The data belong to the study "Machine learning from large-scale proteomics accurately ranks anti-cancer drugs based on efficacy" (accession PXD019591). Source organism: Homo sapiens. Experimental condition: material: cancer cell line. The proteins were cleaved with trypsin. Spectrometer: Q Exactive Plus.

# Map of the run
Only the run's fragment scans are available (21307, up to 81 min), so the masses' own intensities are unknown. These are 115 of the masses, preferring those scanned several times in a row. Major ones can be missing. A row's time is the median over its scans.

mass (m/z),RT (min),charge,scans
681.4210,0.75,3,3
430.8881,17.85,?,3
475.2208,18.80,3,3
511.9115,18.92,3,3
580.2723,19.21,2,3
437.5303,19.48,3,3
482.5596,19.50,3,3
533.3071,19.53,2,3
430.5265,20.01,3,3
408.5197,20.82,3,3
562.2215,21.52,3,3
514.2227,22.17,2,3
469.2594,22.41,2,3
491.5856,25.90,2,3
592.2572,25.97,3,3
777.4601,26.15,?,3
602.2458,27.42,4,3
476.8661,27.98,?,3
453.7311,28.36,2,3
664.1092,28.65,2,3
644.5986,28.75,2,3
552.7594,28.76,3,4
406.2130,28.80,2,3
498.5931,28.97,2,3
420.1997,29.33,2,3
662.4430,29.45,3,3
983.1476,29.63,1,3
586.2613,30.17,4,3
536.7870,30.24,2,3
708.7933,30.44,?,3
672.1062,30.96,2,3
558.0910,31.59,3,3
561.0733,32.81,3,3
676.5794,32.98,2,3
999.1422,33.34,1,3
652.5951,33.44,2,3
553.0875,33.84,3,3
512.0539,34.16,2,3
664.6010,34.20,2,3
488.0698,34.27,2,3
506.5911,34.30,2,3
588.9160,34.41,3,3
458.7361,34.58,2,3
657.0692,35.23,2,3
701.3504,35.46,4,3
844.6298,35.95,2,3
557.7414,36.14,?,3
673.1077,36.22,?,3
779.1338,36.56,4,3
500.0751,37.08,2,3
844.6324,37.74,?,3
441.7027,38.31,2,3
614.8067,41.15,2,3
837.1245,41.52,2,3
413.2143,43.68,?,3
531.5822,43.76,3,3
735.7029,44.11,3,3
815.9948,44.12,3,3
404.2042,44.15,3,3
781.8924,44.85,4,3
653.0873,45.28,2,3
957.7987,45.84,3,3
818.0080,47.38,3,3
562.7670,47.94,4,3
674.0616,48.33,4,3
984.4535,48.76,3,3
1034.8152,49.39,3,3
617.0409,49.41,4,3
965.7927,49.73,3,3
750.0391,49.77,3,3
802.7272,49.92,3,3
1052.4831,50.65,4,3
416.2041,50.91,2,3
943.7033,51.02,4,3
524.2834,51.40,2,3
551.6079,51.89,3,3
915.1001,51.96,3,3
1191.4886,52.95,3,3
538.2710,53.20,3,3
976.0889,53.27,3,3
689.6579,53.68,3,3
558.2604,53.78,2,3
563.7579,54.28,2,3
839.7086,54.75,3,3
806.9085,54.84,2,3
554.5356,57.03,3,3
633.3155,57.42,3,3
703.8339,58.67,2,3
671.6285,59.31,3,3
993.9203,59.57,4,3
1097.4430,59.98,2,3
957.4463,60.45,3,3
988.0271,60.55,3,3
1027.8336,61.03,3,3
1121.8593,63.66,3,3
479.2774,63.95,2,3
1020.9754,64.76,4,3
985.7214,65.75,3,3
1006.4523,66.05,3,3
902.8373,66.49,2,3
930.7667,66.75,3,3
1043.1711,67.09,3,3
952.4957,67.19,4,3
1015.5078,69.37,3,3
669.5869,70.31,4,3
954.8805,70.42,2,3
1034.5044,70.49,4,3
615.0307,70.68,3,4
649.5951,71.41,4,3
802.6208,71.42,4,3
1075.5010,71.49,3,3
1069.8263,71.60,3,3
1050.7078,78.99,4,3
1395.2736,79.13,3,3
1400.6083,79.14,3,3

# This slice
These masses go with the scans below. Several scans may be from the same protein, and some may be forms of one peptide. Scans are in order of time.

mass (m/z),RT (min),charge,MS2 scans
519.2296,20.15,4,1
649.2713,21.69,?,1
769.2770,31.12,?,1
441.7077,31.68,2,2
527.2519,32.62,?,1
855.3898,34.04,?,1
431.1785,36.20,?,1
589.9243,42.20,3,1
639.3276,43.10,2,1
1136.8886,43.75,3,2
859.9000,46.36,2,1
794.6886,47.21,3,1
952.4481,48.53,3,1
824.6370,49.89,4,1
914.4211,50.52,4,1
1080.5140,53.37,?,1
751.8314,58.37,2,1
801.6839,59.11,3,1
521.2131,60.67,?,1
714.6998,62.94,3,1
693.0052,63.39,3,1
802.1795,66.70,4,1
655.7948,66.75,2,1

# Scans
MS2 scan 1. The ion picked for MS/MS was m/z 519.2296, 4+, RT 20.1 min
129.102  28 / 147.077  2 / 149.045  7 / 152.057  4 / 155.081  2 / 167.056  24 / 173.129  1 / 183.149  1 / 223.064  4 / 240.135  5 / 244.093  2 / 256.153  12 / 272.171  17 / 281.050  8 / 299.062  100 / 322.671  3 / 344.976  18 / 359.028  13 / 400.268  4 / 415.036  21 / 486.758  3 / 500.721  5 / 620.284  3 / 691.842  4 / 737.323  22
Ion assignments: 272.171 [y2], 400.268 [y3], 322.671 [y5^2], 256.153 [y4-H2O^2], 500.721 [y9-H3PO4^2], 737.323 [y13-H3PO4^2]
Sequence: KSSSISEEKGDS(+79.97)DDEKPR
Chance of being right: 80%
Alternative assignments: KSSSIS(+79.97)EEKGDSDDEKPR (prob. 5%)
The fragments leave the site open.
Source protein: Apoptotic chromatin condensation inducer in the nucleus (ACIN1, Q9UKV3)

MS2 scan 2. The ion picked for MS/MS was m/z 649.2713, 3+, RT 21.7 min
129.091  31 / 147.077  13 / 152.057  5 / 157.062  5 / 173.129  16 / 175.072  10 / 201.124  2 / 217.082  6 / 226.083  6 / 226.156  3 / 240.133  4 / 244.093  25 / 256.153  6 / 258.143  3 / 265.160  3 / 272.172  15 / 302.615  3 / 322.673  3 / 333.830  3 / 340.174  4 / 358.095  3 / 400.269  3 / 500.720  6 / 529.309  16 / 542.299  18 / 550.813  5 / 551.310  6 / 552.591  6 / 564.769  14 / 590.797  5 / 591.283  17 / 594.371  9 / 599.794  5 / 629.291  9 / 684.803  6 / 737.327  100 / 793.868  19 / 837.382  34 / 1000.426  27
Ion assignments: 272.172 [y2], 400.269 [y3], 529.309 [y4], 265.160 [y4^2], 322.673 [y5^2], 175.072 [b2], 256.153 [y4-H2O^2], 1000.426 [y9-H3PO4], 500.720 [y9-H3PO4^2], 564.769 [y10-H3PO4^2], 629.291 [y11-H3PO4^2], 737.327 [y13-H3PO4^2], 793.868 [y14-H3PO4^2], 837.382 [y15-H3PO4^2], 157.062 [b2-H2O], 244.093 [b3-H2O], 147.077 [a2], 173.129 [int(SI-CO)], 201.124 [int(SI)], 217.082 [int(SE)], 226.156 [int(KP)]
Sequence: SSSISEEKGDS(+79.97)DDEKPR
Chance of being right: 99%
Source protein: Apoptotic chromatin condensation inducer in the nucleus (ACIN1, Q9UKV3)

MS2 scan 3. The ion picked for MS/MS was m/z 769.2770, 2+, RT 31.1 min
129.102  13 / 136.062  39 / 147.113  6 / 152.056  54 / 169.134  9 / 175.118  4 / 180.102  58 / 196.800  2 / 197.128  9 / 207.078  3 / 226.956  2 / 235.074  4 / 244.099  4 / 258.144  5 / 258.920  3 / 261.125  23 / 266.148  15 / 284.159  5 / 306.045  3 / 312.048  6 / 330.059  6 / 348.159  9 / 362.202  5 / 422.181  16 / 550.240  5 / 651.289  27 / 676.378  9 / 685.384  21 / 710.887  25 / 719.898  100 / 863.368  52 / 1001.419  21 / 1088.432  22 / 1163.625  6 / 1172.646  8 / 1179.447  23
Ion assignments: 175.118 [y1], 422.181 [y3], 550.240 [y4], 651.289 [y5], 863.368 [y7], 261.125 [b2], 348.159 [b3], 1179.447 [y10-H3PO4], 197.128 [b2-CH4SO], 284.159 [b3-CH4SO]
Sequence: IM(+15.99)SC(+57.02)S(+79.97)PDTQC(+57.02)SR
Chance of being right: 98%
Source protein: (E3-independent) E2 ubiquitin-conjugating enzyme (UBE2O, Q9C0C9)

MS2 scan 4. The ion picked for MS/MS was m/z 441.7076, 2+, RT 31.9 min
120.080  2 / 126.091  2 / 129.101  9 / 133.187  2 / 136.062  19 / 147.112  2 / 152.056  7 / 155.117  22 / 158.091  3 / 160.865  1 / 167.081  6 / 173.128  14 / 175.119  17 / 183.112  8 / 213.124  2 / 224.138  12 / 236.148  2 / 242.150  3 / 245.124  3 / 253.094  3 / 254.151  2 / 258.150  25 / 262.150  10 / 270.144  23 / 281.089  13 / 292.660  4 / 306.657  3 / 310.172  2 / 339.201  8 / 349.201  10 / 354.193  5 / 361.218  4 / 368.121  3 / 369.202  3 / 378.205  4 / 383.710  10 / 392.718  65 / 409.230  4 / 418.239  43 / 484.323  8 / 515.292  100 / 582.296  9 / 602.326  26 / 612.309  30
Ion assignments: 175.119 [y1], 262.150 [y2], 361.218 [y3], 418.239 [y4], 515.292 [y5], 258.150 [y5^2], 602.326 [y6], 281.089 [b2], 368.121 [b3], 158.091 [y1-NH3], 245.124 [y2-NH3], 292.660 [y6-H2O^2], 349.201 [y7-H2O^2], 183.112 [b2-H3PO4], 270.144 [b3-H3PO4], 253.094 [a2], 392.718 [p-H3PO4^2], 254.151 [int(PGV)]
Sequence: S(+79.97)LSPGVSR
Chance of being right: 95%
Alternative assignments: SLS(+79.97)PGVSR (prob. 5%)
The fragments leave the site open.
Source protein: Apoptotic chromatin condensation inducer in the nucleus (ACIN1, Q9UKV3)

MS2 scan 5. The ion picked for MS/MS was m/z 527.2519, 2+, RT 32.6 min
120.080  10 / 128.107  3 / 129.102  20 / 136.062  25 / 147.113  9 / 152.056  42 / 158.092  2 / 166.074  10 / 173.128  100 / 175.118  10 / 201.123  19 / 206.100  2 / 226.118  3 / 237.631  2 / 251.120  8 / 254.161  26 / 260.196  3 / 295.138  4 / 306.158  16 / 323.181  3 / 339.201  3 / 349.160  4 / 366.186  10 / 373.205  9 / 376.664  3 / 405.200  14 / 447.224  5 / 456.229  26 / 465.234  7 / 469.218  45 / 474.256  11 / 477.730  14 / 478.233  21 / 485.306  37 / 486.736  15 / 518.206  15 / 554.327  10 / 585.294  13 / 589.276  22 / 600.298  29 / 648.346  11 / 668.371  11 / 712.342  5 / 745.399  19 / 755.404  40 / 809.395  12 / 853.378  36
Ion assignments: 147.113 [y1], 260.196 [y2], 485.306 [y4], 853.378 [y7], 201.123 [b2], 129.102 [y1-H2O], 554.327 [y5-H3PO4], 668.371 [y6-H3PO4], 755.404 [y7-H3PO4], 173.128 [a2], 339.201 [int(PQL)]
Sequence: SLSNS(+79.97)PQLK
Chance of being right: 95%
Source protein: FYVE, RhoGEF and PH domain-containing protein 5 (FGD5, Q6ZNL6)

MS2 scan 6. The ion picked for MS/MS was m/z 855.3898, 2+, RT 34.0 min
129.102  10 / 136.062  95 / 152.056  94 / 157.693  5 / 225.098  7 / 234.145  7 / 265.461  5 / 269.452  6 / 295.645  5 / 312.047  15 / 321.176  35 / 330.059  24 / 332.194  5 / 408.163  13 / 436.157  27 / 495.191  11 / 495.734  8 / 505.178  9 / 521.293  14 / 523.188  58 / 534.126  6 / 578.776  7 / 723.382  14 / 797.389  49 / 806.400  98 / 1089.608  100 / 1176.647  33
Ion assignments: 234.145 [y2], 321.176 [y3], 521.293 [y5], 723.382 [y7], 1089.608 [y11], 1176.647 [y12], 534.126 [b4], 129.102 [y1-H2O], 436.157 [b4-H3PO4], 523.188 [b5-H3PO4], 495.734 [b10-H3PO4^2], 806.400 [p-H3PO4^2], 225.098 [int(HS)]
Sequence: S(+79.97)DNHSPAVVTTTVSSK
Chance of being right: 90%
Source protein: Ankyrin repeat domain-containing protein 17 (ANKRD17, O75179)

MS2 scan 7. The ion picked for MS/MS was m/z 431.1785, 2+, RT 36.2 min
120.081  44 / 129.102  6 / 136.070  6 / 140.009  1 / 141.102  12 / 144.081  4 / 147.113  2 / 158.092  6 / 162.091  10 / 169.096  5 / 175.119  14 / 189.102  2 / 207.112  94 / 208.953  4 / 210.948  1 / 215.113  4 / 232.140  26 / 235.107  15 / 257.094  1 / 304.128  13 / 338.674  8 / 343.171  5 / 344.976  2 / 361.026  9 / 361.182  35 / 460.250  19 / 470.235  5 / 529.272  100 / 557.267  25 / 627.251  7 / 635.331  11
Ion assignments: 175.119 [y1], 232.140 [y2], 361.182 [y3], 460.250 [y4], 627.251 [y5], 235.107 [b2], 158.092 [y1-NH3], 215.113 [y2-NH3], 343.171 [y3-H2O], 529.272 [y5-H3PO4], 338.674 [y6-H3PO4^2], 304.128 [b3-H3PO4], 207.112 [a2], 120.081 [F immonium]
Sequence: SFS(+79.97)VEGR
Chance of being right: 99%
Source protein: FYVE, RhoGEF and PH domain-containing protein 5 (FGD5, Q6ZNL6)

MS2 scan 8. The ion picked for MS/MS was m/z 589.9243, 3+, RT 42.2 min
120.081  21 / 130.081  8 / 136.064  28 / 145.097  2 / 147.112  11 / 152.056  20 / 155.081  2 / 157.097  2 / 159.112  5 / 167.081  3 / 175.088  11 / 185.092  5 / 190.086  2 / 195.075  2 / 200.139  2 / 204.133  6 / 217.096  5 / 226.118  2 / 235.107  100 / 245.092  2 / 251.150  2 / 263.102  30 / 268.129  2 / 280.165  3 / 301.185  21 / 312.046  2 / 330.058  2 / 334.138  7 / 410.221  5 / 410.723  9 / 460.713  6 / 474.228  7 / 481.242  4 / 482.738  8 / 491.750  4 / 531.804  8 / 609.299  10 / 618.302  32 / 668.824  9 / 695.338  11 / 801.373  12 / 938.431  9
Ion assignments: 147.112 [y1], 204.133 [y2], 301.185 [y3], 263.102 [b2], 334.138 [b3], 801.373 [y8-H3PO4], 938.431 [y9-H3PO4], 618.302 [y12-H3PO4^2], 668.824 [y13-H3PO4^2], 245.092 [b2-H2O], 235.107 [a2], 155.081 [int(PG)], 157.097 [int(PS-CO)], 167.081 [int(PS-H2O)], 185.092 [int(PS)], 251.150 [int(LH)], 120.081 [F immonium]
Sequence: DFATPSLHTSDQS(+79.97)PGK
Chance of being right: 80%
Alternative assignments: DFATPSLHTS(+79.97)DQSPGK (prob. 15%); DFATPSLHT(+79.97)SDQSPGK (prob. 5%)
The fragments leave the site open.
Source protein: E3 ubiquitin-protein ligase RNF213 (RNF213, Q63HN8)

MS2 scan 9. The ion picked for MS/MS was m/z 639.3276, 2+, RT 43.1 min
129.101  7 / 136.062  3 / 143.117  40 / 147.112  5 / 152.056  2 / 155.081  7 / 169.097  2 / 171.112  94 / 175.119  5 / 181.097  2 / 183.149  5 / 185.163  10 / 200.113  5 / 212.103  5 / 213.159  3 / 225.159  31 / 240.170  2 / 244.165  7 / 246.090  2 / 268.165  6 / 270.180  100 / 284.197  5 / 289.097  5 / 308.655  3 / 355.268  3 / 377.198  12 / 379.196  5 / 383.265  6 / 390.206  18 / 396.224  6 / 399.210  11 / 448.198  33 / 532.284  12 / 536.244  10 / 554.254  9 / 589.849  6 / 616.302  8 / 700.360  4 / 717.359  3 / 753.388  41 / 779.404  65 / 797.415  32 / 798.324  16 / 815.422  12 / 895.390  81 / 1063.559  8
Ion assignments: 147.112 [y1], 244.165 [y2], 895.390 [y9], 448.198 [y9^2], 171.112 [b2], 270.180 [b3], 383.265 [b4], 129.101 [y1-H2O], 700.360 [y8-H3PO4], 797.415 [y9-H3PO4], 399.210 [y9-H3PO4^2], 143.117 [a2], 355.268 [a4], 155.081 [int(PG)], 185.163 [int(VL-CO)], 212.103 [int(PGG)], 213.159 [int(VL)], 268.165 [int(LPG)]
Sequence: AVVLPGGTATS(+79.97)PK
Chance of being right: 75%
Alternative assignments: AVVLPGGTAT(+79.97)SPK (prob. 15%); AVVLPGGT(+79.97)ATSPK (prob. 5%)
The fragments leave the site open.
Source protein: Zinc finger protein 687 (ZNF687, Q8N1G0)

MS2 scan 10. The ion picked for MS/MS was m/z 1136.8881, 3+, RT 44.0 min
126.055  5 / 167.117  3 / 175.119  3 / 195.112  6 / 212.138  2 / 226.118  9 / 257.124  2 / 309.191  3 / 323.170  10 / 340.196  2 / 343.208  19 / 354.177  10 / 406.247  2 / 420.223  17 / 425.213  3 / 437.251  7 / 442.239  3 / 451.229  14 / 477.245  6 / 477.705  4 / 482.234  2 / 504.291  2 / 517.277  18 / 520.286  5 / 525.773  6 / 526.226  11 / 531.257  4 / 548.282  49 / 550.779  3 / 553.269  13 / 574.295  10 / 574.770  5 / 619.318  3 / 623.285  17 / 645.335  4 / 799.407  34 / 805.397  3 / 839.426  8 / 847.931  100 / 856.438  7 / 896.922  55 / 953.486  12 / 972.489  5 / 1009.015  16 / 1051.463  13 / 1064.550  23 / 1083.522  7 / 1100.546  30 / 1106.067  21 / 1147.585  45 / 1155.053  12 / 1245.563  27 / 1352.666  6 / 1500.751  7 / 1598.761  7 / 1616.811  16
Ion assignments: 175.119 [y1], 343.208 [y3], 477.705 [y8^2], 1051.463 [y9], 526.226 [y9^2], 1245.563 [y11], 623.285 [y11^2], 896.922 [y16^2], 1155.053 [y21^2], 425.213 [b4], 553.269 [b5], 972.489 [b9], 1100.546 [b10], 1616.811 [b15], 856.438 [y8-H3PO4], 953.486 [y9-H3PO4], 477.245 [y9-H3PO4^2], 525.773 [y10-H3PO4^2], 1147.585 [y11-H3PO4], 574.295 [y11-H3PO4^2], 1500.751 [y14-H3PO4], 799.407 [y15-H3PO4^2], 847.931 [y16-H3PO4^2], 1009.015 [y19-H3PO4^2], 1106.067 [y21-H3PO4^2], 1083.522 [b10-NH3], 167.117 [int(PP-CO)], 195.112 [int(PP)], 226.118 [int(PQ)], 257.124 [int(QQ)], 323.170 [int(QPP)], 354.177 [int(PQQ)], 420.223 [int(QPPP)], 451.229 [int(QQPP)], 482.234 [int(PQQQ)], 517.277 [int(PPPPQ)], 548.282 [int(PPPQQ)], 645.335 [int(PPPQQP)]
Sequence: APQQQPPPQQPPPPQPPPQQPPPPPSYS(+79.97)PAR
Chance of being right: 80%
Alternative assignments: APQQQPPPQQPPPPQPPPQQPPPPPS(+79.97)YSPAR (prob. 10%)
The fragments leave the site open.
Source protein: Heterogeneous nuclear ribonucleoprotein U-like protein 1 (HNRNPUL1, Q9BUJ2)

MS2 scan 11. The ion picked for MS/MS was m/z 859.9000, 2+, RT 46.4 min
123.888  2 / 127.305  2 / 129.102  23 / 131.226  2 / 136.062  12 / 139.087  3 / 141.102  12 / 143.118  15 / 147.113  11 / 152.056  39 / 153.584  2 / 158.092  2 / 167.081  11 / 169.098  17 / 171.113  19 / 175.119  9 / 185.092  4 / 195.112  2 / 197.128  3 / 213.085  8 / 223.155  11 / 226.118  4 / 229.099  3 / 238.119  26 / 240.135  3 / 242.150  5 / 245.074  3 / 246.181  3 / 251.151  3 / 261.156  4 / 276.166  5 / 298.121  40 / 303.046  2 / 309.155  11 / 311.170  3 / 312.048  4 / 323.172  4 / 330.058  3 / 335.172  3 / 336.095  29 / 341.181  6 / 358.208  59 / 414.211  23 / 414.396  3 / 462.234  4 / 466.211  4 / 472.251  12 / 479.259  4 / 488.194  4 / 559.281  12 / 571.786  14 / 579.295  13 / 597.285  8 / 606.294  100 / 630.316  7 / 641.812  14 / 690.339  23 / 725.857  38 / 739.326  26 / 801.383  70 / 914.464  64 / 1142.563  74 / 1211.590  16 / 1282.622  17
Ion assignments: 147.113 [y1], 261.156 [y2], 358.208 [y3], 472.251 [y4], 559.281 [y5], 630.316 [y6], 801.383 [y8], 914.464 [y9], 1142.563 [y11], 571.786 [y11^2], 739.326 [y14^2], 171.113 [b2], 242.150 [b3], 129.102 [y1-H2O], 341.181 [y3-NH3], 1211.590 [y12-H3PO4], 606.294 [y12-H3PO4^2], 1282.622 [y13-H3PO4], 641.812 [y13-H3PO4^2], 690.339 [y14-H3PO4^2], 725.857 [y15-H3PO4^2], 479.259 [b6-H3PO4], 143.118 [a2], 141.102 [int(AP-CO)], 169.098 [int(AP)], 229.099 [int(PM)], 240.135 [int(APA)], 336.095 [int(PAS(+79.97))]
Sequence: GIAPAS(+79.97)PMLGNASNPNK
Chance of being right: 99%
Source protein: MAP/microtubule affinity-regulating kinase 3 (MARK3, P27448)

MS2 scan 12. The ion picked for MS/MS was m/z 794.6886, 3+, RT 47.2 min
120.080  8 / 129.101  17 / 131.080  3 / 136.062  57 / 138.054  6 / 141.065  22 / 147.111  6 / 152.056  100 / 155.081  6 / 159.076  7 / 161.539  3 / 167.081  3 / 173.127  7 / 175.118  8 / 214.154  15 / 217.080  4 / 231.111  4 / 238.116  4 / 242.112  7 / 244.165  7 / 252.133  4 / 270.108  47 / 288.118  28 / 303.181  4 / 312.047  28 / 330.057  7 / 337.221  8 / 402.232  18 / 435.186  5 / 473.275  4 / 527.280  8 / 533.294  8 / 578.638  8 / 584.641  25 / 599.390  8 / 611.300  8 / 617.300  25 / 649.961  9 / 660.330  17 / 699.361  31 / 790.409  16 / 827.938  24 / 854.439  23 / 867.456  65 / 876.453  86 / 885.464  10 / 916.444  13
Ion assignments: 147.111 [y1], 402.232 [y4], 473.275 [y5], 699.361 [y7], 159.076 [b2], 288.118 [b3], 435.186 [b4], 129.101 [y1-H2O], 141.065 [b2-H2O], 270.108 [b3-H2O], 131.080 [a2], 252.133 [int(PGP)], 120.080 [F immonium]
Sequence: ASEFPGPLS(+79.97)VTS(+79.97)HGRPEAPGTK
Chance of being right: 40%
Alternative assignments: ASEFPGPLSVT(+79.97)S(+79.97)HGRPEAPGTK (prob. 25%); ASEFPGPLS(+79.97)VT(+79.97)SHGRPEAPGTK (prob. 20%)
The fragments leave the site open.
Source protein: Protein FAM171A1 (FAM171A1, Q5VUB5)

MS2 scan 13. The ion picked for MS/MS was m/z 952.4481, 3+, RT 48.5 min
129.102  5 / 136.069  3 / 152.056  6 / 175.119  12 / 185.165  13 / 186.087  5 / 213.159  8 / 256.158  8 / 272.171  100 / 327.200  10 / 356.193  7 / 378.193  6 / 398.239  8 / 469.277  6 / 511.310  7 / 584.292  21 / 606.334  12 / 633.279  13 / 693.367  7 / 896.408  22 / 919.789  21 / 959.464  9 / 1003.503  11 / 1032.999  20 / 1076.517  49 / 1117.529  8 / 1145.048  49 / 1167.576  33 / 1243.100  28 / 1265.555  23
Ion assignments: 175.119 [y1], 272.171 [y2], 1265.555 [y10], 633.279 [y10^2], 213.159 [b2], 327.200 [b3], 398.239 [b4], 469.277 [b5], 606.334 [b6], 693.367 [b7], 1003.503 [b9], 511.310 [y4-H3PO4], 256.158 [y4-H3PO4^2], 378.193 [y6-H3PO4^2], 1167.576 [y10-H3PO4], 584.292 [y10-H3PO4^2], 959.464 [y17-H3PO4^2], 1032.999 [y18-H3PO4^2], 1076.517 [y19-H3PO4^2], 1145.048 [y20-H3PO4^2], 185.165 [a2], 919.789 [p-H3PO4^3], 186.087 [int(NA)]
Sequence: VINAAHSFYNGTTTLPISDEDRT(+79.97)PR
Chance of being right: 98%
Source protein: GMP synthase [glutamine-hydrolyzing] (GMPS, P49915)

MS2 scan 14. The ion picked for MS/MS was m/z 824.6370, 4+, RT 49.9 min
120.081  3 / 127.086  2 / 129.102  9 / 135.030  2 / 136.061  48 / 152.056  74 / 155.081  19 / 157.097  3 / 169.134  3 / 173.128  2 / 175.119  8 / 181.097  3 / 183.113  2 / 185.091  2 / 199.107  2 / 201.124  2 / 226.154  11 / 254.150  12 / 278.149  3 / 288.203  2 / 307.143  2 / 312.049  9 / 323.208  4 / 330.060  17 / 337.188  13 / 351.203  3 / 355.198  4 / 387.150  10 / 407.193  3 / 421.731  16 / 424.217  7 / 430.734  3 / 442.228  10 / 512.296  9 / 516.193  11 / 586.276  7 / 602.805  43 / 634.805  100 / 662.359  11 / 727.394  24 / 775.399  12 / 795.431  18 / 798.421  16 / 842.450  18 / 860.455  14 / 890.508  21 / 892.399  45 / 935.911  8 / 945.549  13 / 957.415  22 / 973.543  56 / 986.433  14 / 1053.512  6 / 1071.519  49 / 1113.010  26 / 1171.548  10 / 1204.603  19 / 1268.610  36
Ion assignments: 175.119 [y1], 288.203 [y2], 512.296 [y4], 727.394 [y6], 798.421 [y7], 1171.548 [y10], 586.276 [y10^2], 1268.610 [y11], 634.805 [y11^2], 892.399 [y16^2], 935.911 [y17^2], 986.433 [y18^2], 1113.010 [y21^2], 1071.519 [b9], 1204.603 [y11-CH4SO], 602.805 [y11-CH4SO^2], 181.097 [b2-H3PO4], 278.149 [b3-H3PO4], 662.359 [b6-H3PO4], 860.455 [b8-H3PO4], 430.734 [b8-H3PO4^2], 973.543 [b9-H3PO4], 1053.512 [b9-H2O], 127.086 [int(PG-CO)], 129.102 [int(GV-CO)], 155.081 [int(PG)], 157.097 [int(GV)], 173.128 [int(VT-CO)], 183.113 [int(VT-H2O)], 185.091 [int(SP)], 199.107 [int(PT)], 201.124 [int(VT)], 254.150 [int(PGV)], 355.198 [int(PGVT)], 387.150 [int(PSSD)], 442.228 [int(PGVTS)], 516.193 [int(PSSDE)]
Sequence: T(+79.97)PPRDLPTIPGVTSPSSDEPPM(+15.99)EASQSHLR
Chance of being right: 95%
Source protein: Eukaryotic translation initiation factor 4E-binding protein 1 (EIF4EBP1, Q13541)

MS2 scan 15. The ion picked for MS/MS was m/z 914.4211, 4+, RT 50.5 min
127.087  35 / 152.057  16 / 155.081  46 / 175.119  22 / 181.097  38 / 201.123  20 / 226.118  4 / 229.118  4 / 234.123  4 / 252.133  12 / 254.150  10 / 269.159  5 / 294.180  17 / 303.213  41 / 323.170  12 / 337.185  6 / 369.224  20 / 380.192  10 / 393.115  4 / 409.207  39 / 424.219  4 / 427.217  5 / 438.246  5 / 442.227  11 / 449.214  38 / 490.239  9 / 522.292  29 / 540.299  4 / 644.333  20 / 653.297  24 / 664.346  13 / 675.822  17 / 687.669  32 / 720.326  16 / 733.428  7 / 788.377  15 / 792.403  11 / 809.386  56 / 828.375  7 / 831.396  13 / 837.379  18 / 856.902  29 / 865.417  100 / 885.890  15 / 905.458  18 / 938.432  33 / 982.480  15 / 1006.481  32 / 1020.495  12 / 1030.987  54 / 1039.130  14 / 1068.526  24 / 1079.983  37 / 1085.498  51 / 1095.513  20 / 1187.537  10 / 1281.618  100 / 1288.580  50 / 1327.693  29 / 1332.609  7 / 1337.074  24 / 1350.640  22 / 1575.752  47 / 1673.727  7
Ion assignments: 175.119 [y1], 303.213 [y2], 644.333 [y5], 1079.983 [y18^2], 720.326 [y18^3], 1039.130 [y28^3], 229.118 [b2], 427.217 [b4], 540.299 [b5], 982.480 [y17-H3PO4^2], 1030.987 [y18-H3PO4^2], 1095.513 [y19-H3PO4^2], 1288.580 [y23-H3PO4^2], 409.207 [b4-H2O], 522.292 [b5-H2O], 1575.752 [b16-H2O], 201.123 [a2], 254.150 [int(PGV)], 442.227 [int(PGVTS)]
Sequence: DLPTIPGVTSPSSDEPPMEASQSHLRNS(+79.97)PEDKR
Chance of being right: 45%
Alternative assignments: DLPTIPGVTSPSSDEPPMEAS(+79.97)QSHLRNSPEDKR (prob. 25%); DLPTIPGVTSPSSDEPPMEASQS(+79.97)HLRNSPEDKR (prob. 20%)
The fragments leave the site open.
Source protein: Eukaryotic translation initiation factor 4E-binding protein 1 (EIF4EBP1, Q13541)

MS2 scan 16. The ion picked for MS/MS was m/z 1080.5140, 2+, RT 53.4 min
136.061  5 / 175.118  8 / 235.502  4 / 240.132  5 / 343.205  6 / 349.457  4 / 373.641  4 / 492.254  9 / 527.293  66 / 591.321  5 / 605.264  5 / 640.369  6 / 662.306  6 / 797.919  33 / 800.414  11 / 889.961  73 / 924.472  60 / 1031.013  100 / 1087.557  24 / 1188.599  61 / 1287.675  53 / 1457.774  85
Ion assignments: 175.118 [y1], 343.205 [y3], 527.293 [y5], 640.369 [y6], 800.414 [y7], 1087.557 [y10], 1188.599 [y11], 1287.675 [y12], 1457.774 [y14], 797.919 [y15^2], 889.961 [y17^2], 924.472 [y18-H3PO4^2], 605.264 [b6-H3PO4], 492.254 [int(PSHGL)], 591.321 [int(PSHGLV)]
Sequence: VDS(+79.97)PSHGLVTSSLC(+57.02)IPSPAR
Chance of being right: 98%
Source protein: Death domain-associated protein 6 (DAXX, Q9UER7)

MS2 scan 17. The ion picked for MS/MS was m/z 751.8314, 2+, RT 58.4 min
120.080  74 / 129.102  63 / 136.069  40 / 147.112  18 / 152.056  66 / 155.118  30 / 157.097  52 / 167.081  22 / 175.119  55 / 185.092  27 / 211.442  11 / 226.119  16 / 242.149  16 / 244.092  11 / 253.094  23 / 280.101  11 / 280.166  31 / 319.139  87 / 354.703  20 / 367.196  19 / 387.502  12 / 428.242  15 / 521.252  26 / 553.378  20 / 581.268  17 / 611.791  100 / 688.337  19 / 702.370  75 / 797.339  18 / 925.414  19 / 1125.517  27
Ion assignments: 319.139 [y2], 581.268 [y4], 797.339 [y6], 925.414 [y7], 1125.517 [y9], 611.791 [y10^2], 280.166 [b3-H3PO4], 367.196 [b4-H3PO4], 253.094 [a2]
Sequence: S(+79.97)IPSLQSEYVHY
Chance of being right: 99%
Source protein: Dual specificity protein phosphatase CDC14A (CDC14A, Q9UNH5)

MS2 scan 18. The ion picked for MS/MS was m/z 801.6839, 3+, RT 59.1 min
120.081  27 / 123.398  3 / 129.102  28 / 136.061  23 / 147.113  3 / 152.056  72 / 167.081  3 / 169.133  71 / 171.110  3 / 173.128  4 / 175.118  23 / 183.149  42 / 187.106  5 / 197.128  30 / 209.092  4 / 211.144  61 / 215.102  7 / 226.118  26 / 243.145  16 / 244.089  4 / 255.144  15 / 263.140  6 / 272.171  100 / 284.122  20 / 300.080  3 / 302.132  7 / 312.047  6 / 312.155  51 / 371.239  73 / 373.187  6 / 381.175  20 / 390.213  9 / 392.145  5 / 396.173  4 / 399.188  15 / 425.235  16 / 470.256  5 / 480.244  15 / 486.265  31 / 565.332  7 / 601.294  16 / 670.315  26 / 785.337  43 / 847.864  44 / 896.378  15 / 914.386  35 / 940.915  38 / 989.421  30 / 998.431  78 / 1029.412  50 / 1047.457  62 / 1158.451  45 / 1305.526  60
Ion assignments: 175.118 [y1], 272.171 [y2], 371.239 [y3], 486.265 [y4], 601.294 [y5], 211.144 [b2], 425.235 [b4], 255.144 [y2-NH3], 670.315 [y6-H3PO4], 785.337 [y7-H3PO4], 914.386 [y8-H3PO4], 1029.412 [y9-H3PO4], 1158.451 [y10-H3PO4], 1305.526 [y11-H3PO4], 847.864 [y14-H3PO4^2], 940.915 [y16-H3PO4^2], 998.431 [y17-H3PO4^2], 183.149 [a2], 169.133 [int(PV-CO)], 187.106 [int(SV)], 197.128 [int(PV)], 215.102 [int(VD)], 243.145 [int(NK)], 284.122 [int(VDS-H2O)], 302.132 [int(VDS)], 312.155 [int(PVD)], 390.213 [int(FNK)], 392.145 [int(FED)], 399.188 [int(PVDS)], 120.081 [F immonium]
Sequence: LPVDSVFNKFEDEDS(+79.97)DDVPR
Chance of being right: 99%
Source protein: RNA-binding protein 25 (RBM25, P49756)

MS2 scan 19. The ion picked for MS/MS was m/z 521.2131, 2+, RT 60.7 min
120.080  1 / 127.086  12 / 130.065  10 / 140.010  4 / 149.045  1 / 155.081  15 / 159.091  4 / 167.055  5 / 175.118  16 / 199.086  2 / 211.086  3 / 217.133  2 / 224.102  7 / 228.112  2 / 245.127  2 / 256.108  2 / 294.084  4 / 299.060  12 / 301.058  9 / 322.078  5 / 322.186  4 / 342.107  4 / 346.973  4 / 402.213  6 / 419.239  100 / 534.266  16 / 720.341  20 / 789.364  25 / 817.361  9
Ion assignments: 175.118 [y1], 322.186 [y2], 419.239 [y3], 534.266 [y4], 720.341 [y5], 155.081 [b2], 322.078 [b3], 402.213 [y3-NH3], 789.364 [y6-H3PO4], 224.102 [b3-H3PO4], 127.086 [a2], 294.084 [a3], 217.133 [int(PF-CO)], 245.127 [int(PF)], 120.080 [F immonium], 159.091 [W immonium]
Sequence: GPS(+79.97)WDPFR
Chance of being right: 99%
Source protein: Heat shock protein beta-1 (HSPB1, P04792)

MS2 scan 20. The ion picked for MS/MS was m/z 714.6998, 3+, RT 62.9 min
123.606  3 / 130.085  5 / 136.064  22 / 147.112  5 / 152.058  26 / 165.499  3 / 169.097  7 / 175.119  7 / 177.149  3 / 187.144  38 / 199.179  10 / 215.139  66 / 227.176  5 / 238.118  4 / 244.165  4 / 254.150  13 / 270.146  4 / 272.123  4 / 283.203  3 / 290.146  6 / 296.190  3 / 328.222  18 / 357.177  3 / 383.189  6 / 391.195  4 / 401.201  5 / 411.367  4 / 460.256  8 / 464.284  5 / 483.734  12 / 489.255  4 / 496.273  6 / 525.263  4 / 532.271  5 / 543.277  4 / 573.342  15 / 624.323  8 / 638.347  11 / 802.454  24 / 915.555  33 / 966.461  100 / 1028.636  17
Ion assignments: 175.119 [y1], 290.146 [y2], 532.271 [y4], 966.461 [y8], 483.734 [y8^2], 624.323 [y11^2], 215.139 [b2], 328.222 [b3], 187.144 [a2], 169.097 [int(PA)], 199.179 [int(LL-CO)], 227.176 [int(LL)]
Sequence: TLLISSLS(+79.97)PALPAEHLEDR
Chance of being right: 65%
Alternative assignments: TLLIS(+79.97)SLSPALPAEHLEDR (prob. 10%); TLLISS(+79.97)LSPALPAEHLEDR (prob. 10%)
The fragments leave the site open.
Source protein: Putative RNA-binding protein 15B (RBM15B, Q8NDT2)

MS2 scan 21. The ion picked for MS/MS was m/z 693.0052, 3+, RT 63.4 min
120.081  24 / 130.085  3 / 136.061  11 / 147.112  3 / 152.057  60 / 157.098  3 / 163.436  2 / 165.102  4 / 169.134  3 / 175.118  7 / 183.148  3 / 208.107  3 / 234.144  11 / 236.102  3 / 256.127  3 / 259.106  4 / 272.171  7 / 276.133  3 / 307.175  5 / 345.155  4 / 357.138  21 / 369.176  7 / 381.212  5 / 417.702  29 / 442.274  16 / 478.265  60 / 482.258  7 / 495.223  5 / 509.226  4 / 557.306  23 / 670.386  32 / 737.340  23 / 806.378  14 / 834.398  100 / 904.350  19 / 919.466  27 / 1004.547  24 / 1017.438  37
Ion assignments: 147.112 [y1], 234.144 [y2], 381.212 [y3], 478.265 [y4], 737.340 [y7], 369.176 [y7^2], 834.398 [y8], 417.702 [y8^2], 904.350 [b9], 1017.438 [b10], 509.226 [b10^2], 130.085 [y1-NH3], 806.378 [b9-H3PO4], 919.466 [b10-H3PO4], 357.138 [int(PSGD)], 120.081 [F immonium]
Sequence: GSVHS(+79.97)LDAGLLLPSGDPFSK
Chance of being right: 55%
Alternative assignments: GS(+79.97)VHSLDAGLLLPSGDPFSK (prob. 30%)
The fragments leave the site open.
Source protein: Rab GTPase-binding effector protein 1 (RABEP1, Q15276)

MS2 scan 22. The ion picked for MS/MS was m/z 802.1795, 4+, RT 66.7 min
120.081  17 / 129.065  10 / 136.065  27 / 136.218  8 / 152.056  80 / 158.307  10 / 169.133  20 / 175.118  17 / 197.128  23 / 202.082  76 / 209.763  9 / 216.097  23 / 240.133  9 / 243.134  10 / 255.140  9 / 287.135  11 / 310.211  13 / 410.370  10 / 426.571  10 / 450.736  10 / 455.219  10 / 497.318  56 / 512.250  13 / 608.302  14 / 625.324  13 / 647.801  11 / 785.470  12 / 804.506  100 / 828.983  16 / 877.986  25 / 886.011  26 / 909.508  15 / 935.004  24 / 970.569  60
Ion assignments: 175.118 [y1], 497.318 [y4], 804.506 [y7], 877.986 [y16^2], 935.004 [y17^2], 202.082 [b2], 512.250 [b5], 625.324 [b6], 970.569 [y9-H3PO4], 785.470 [y15-H3PO4^2], 828.983 [y16-H3PO4^2], 886.011 [y17-H3PO4^2], 608.302 [b6-NH3], 169.133 [int(PV-CO)], 197.128 [int(PV)], 216.097 [int(SQ)], 243.134 [int(EL)], 287.135 [int(SQA)], 310.211 [int(PVI)]
Sequence: NSNPVIAELSQAINSGTLLSKPS(+79.97)PPLPPKR
Chance of being right: 85%
Source protein: Phosphatase and actin regulator 4 (PHACTR4, Q8IZ21)

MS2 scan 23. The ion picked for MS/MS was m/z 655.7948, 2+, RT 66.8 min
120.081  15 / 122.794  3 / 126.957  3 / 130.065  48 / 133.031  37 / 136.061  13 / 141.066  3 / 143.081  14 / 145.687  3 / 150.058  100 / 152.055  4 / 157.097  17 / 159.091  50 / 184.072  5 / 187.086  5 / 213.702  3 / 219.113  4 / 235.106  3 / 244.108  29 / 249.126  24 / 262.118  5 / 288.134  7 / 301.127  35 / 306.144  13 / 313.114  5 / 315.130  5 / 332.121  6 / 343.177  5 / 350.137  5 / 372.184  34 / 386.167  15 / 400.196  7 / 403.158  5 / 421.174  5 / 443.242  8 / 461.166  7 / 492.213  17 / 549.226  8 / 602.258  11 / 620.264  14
Ion assignments: none made
Sequence: none found

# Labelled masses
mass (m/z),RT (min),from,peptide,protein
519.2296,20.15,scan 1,KSSSISEEKGDS(+79.97)DDEKPR (site uncertain),ACIN1
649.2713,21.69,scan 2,SSSISEEKGDS(+79.97)DDEKPR,ACIN1
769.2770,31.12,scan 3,IM(+15.99)SC(+57.02)S(+79.97)PDTQC(+57.02)SR,UBE2O
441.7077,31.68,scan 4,S(+79.97)LSPGVSR (site uncertain),ACIN1
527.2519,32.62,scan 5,SLSNS(+79.97)PQLK,FGD5
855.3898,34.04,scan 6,S(+79.97)DNHSPAVVTTTVSSK,ANKRD17
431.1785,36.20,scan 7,SFS(+79.97)VEGR,FGD5
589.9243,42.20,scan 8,DFATPSLHTSDQS(+79.97)PGK (site uncertain),RNF213
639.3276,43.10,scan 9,AVVLPGGTATS(+79.97)PK (site uncertain),ZNF687
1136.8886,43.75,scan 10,APQQQPPPQQPPPPQPPPQQPPPPPSYS(+79.97)PAR (site uncertain),HNRNPUL1
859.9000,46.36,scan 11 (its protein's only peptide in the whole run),GIAPAS(+79.97)PMLGNASNPNK,MARK3 (rests on one peptide)
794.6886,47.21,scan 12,ASEFPGPLS(+79.97)VTS(+79.97)HGRPEAPGTK (site uncertain),FAM171A1
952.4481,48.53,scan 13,VINAAHSFYNGTTTLPISDEDRT(+79.97)PR,GMPS
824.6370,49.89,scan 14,T(+79.97)PPRDLPTIPGVTSPSSDEPPM(+15.99)EASQSHLR,EIF4EBP1
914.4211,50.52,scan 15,DLPTIPGVTSPSSDEPPMEASQSHLRNS(+79.97)PEDKR (site uncertain),EIF4EBP1
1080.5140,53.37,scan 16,VDS(+79.97)PSHGLVTSSLC(+57.02)IPSPAR,DAXX
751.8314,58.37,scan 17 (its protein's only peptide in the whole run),S(+79.97)IPSLQSEYVHY,CDC14A (rests on one peptide)
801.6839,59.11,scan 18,LPVDSVFNKFEDEDS(+79.97)DDVPR,RBM25
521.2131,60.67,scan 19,GPS(+79.97)WDPFR,HSPB1
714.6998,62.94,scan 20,TLLISSLS(+79.97)PALPAEHLEDR (site uncertain),RBM15B
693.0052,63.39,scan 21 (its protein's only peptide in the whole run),GSVHS(+79.97)LDAGLLLPSGDPFSK (site uncertain),RABEP1 (rests on one peptide)
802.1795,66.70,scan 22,NSNPVIAELSQAINSGTLLSKPS(+79.97)PPLPPKR,PHACTR4
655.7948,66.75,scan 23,no label,-

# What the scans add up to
- Scans 1, 2 and 4: 3 peptides of Apoptotic chromatin condensation inducer in the nucleus (ACIN1, Q9UKV3). These scans cover residues 205-222 and 655-662 of its 1341 residues.
- Scans 5 and 7: 2 peptides of FYVE, RhoGEF and PH domain-containing protein 5 (FGD5, Q6ZNL6). These scans cover residues 550-556 and 699-707 of its 1462 residues.
- Scans 14 and 15: 2 peptides of Eukaryotic translation initiation factor 4E-binding protein 1 (EIF4EBP1, Q13541). These scans cover residues 70-106 of its 118 residues.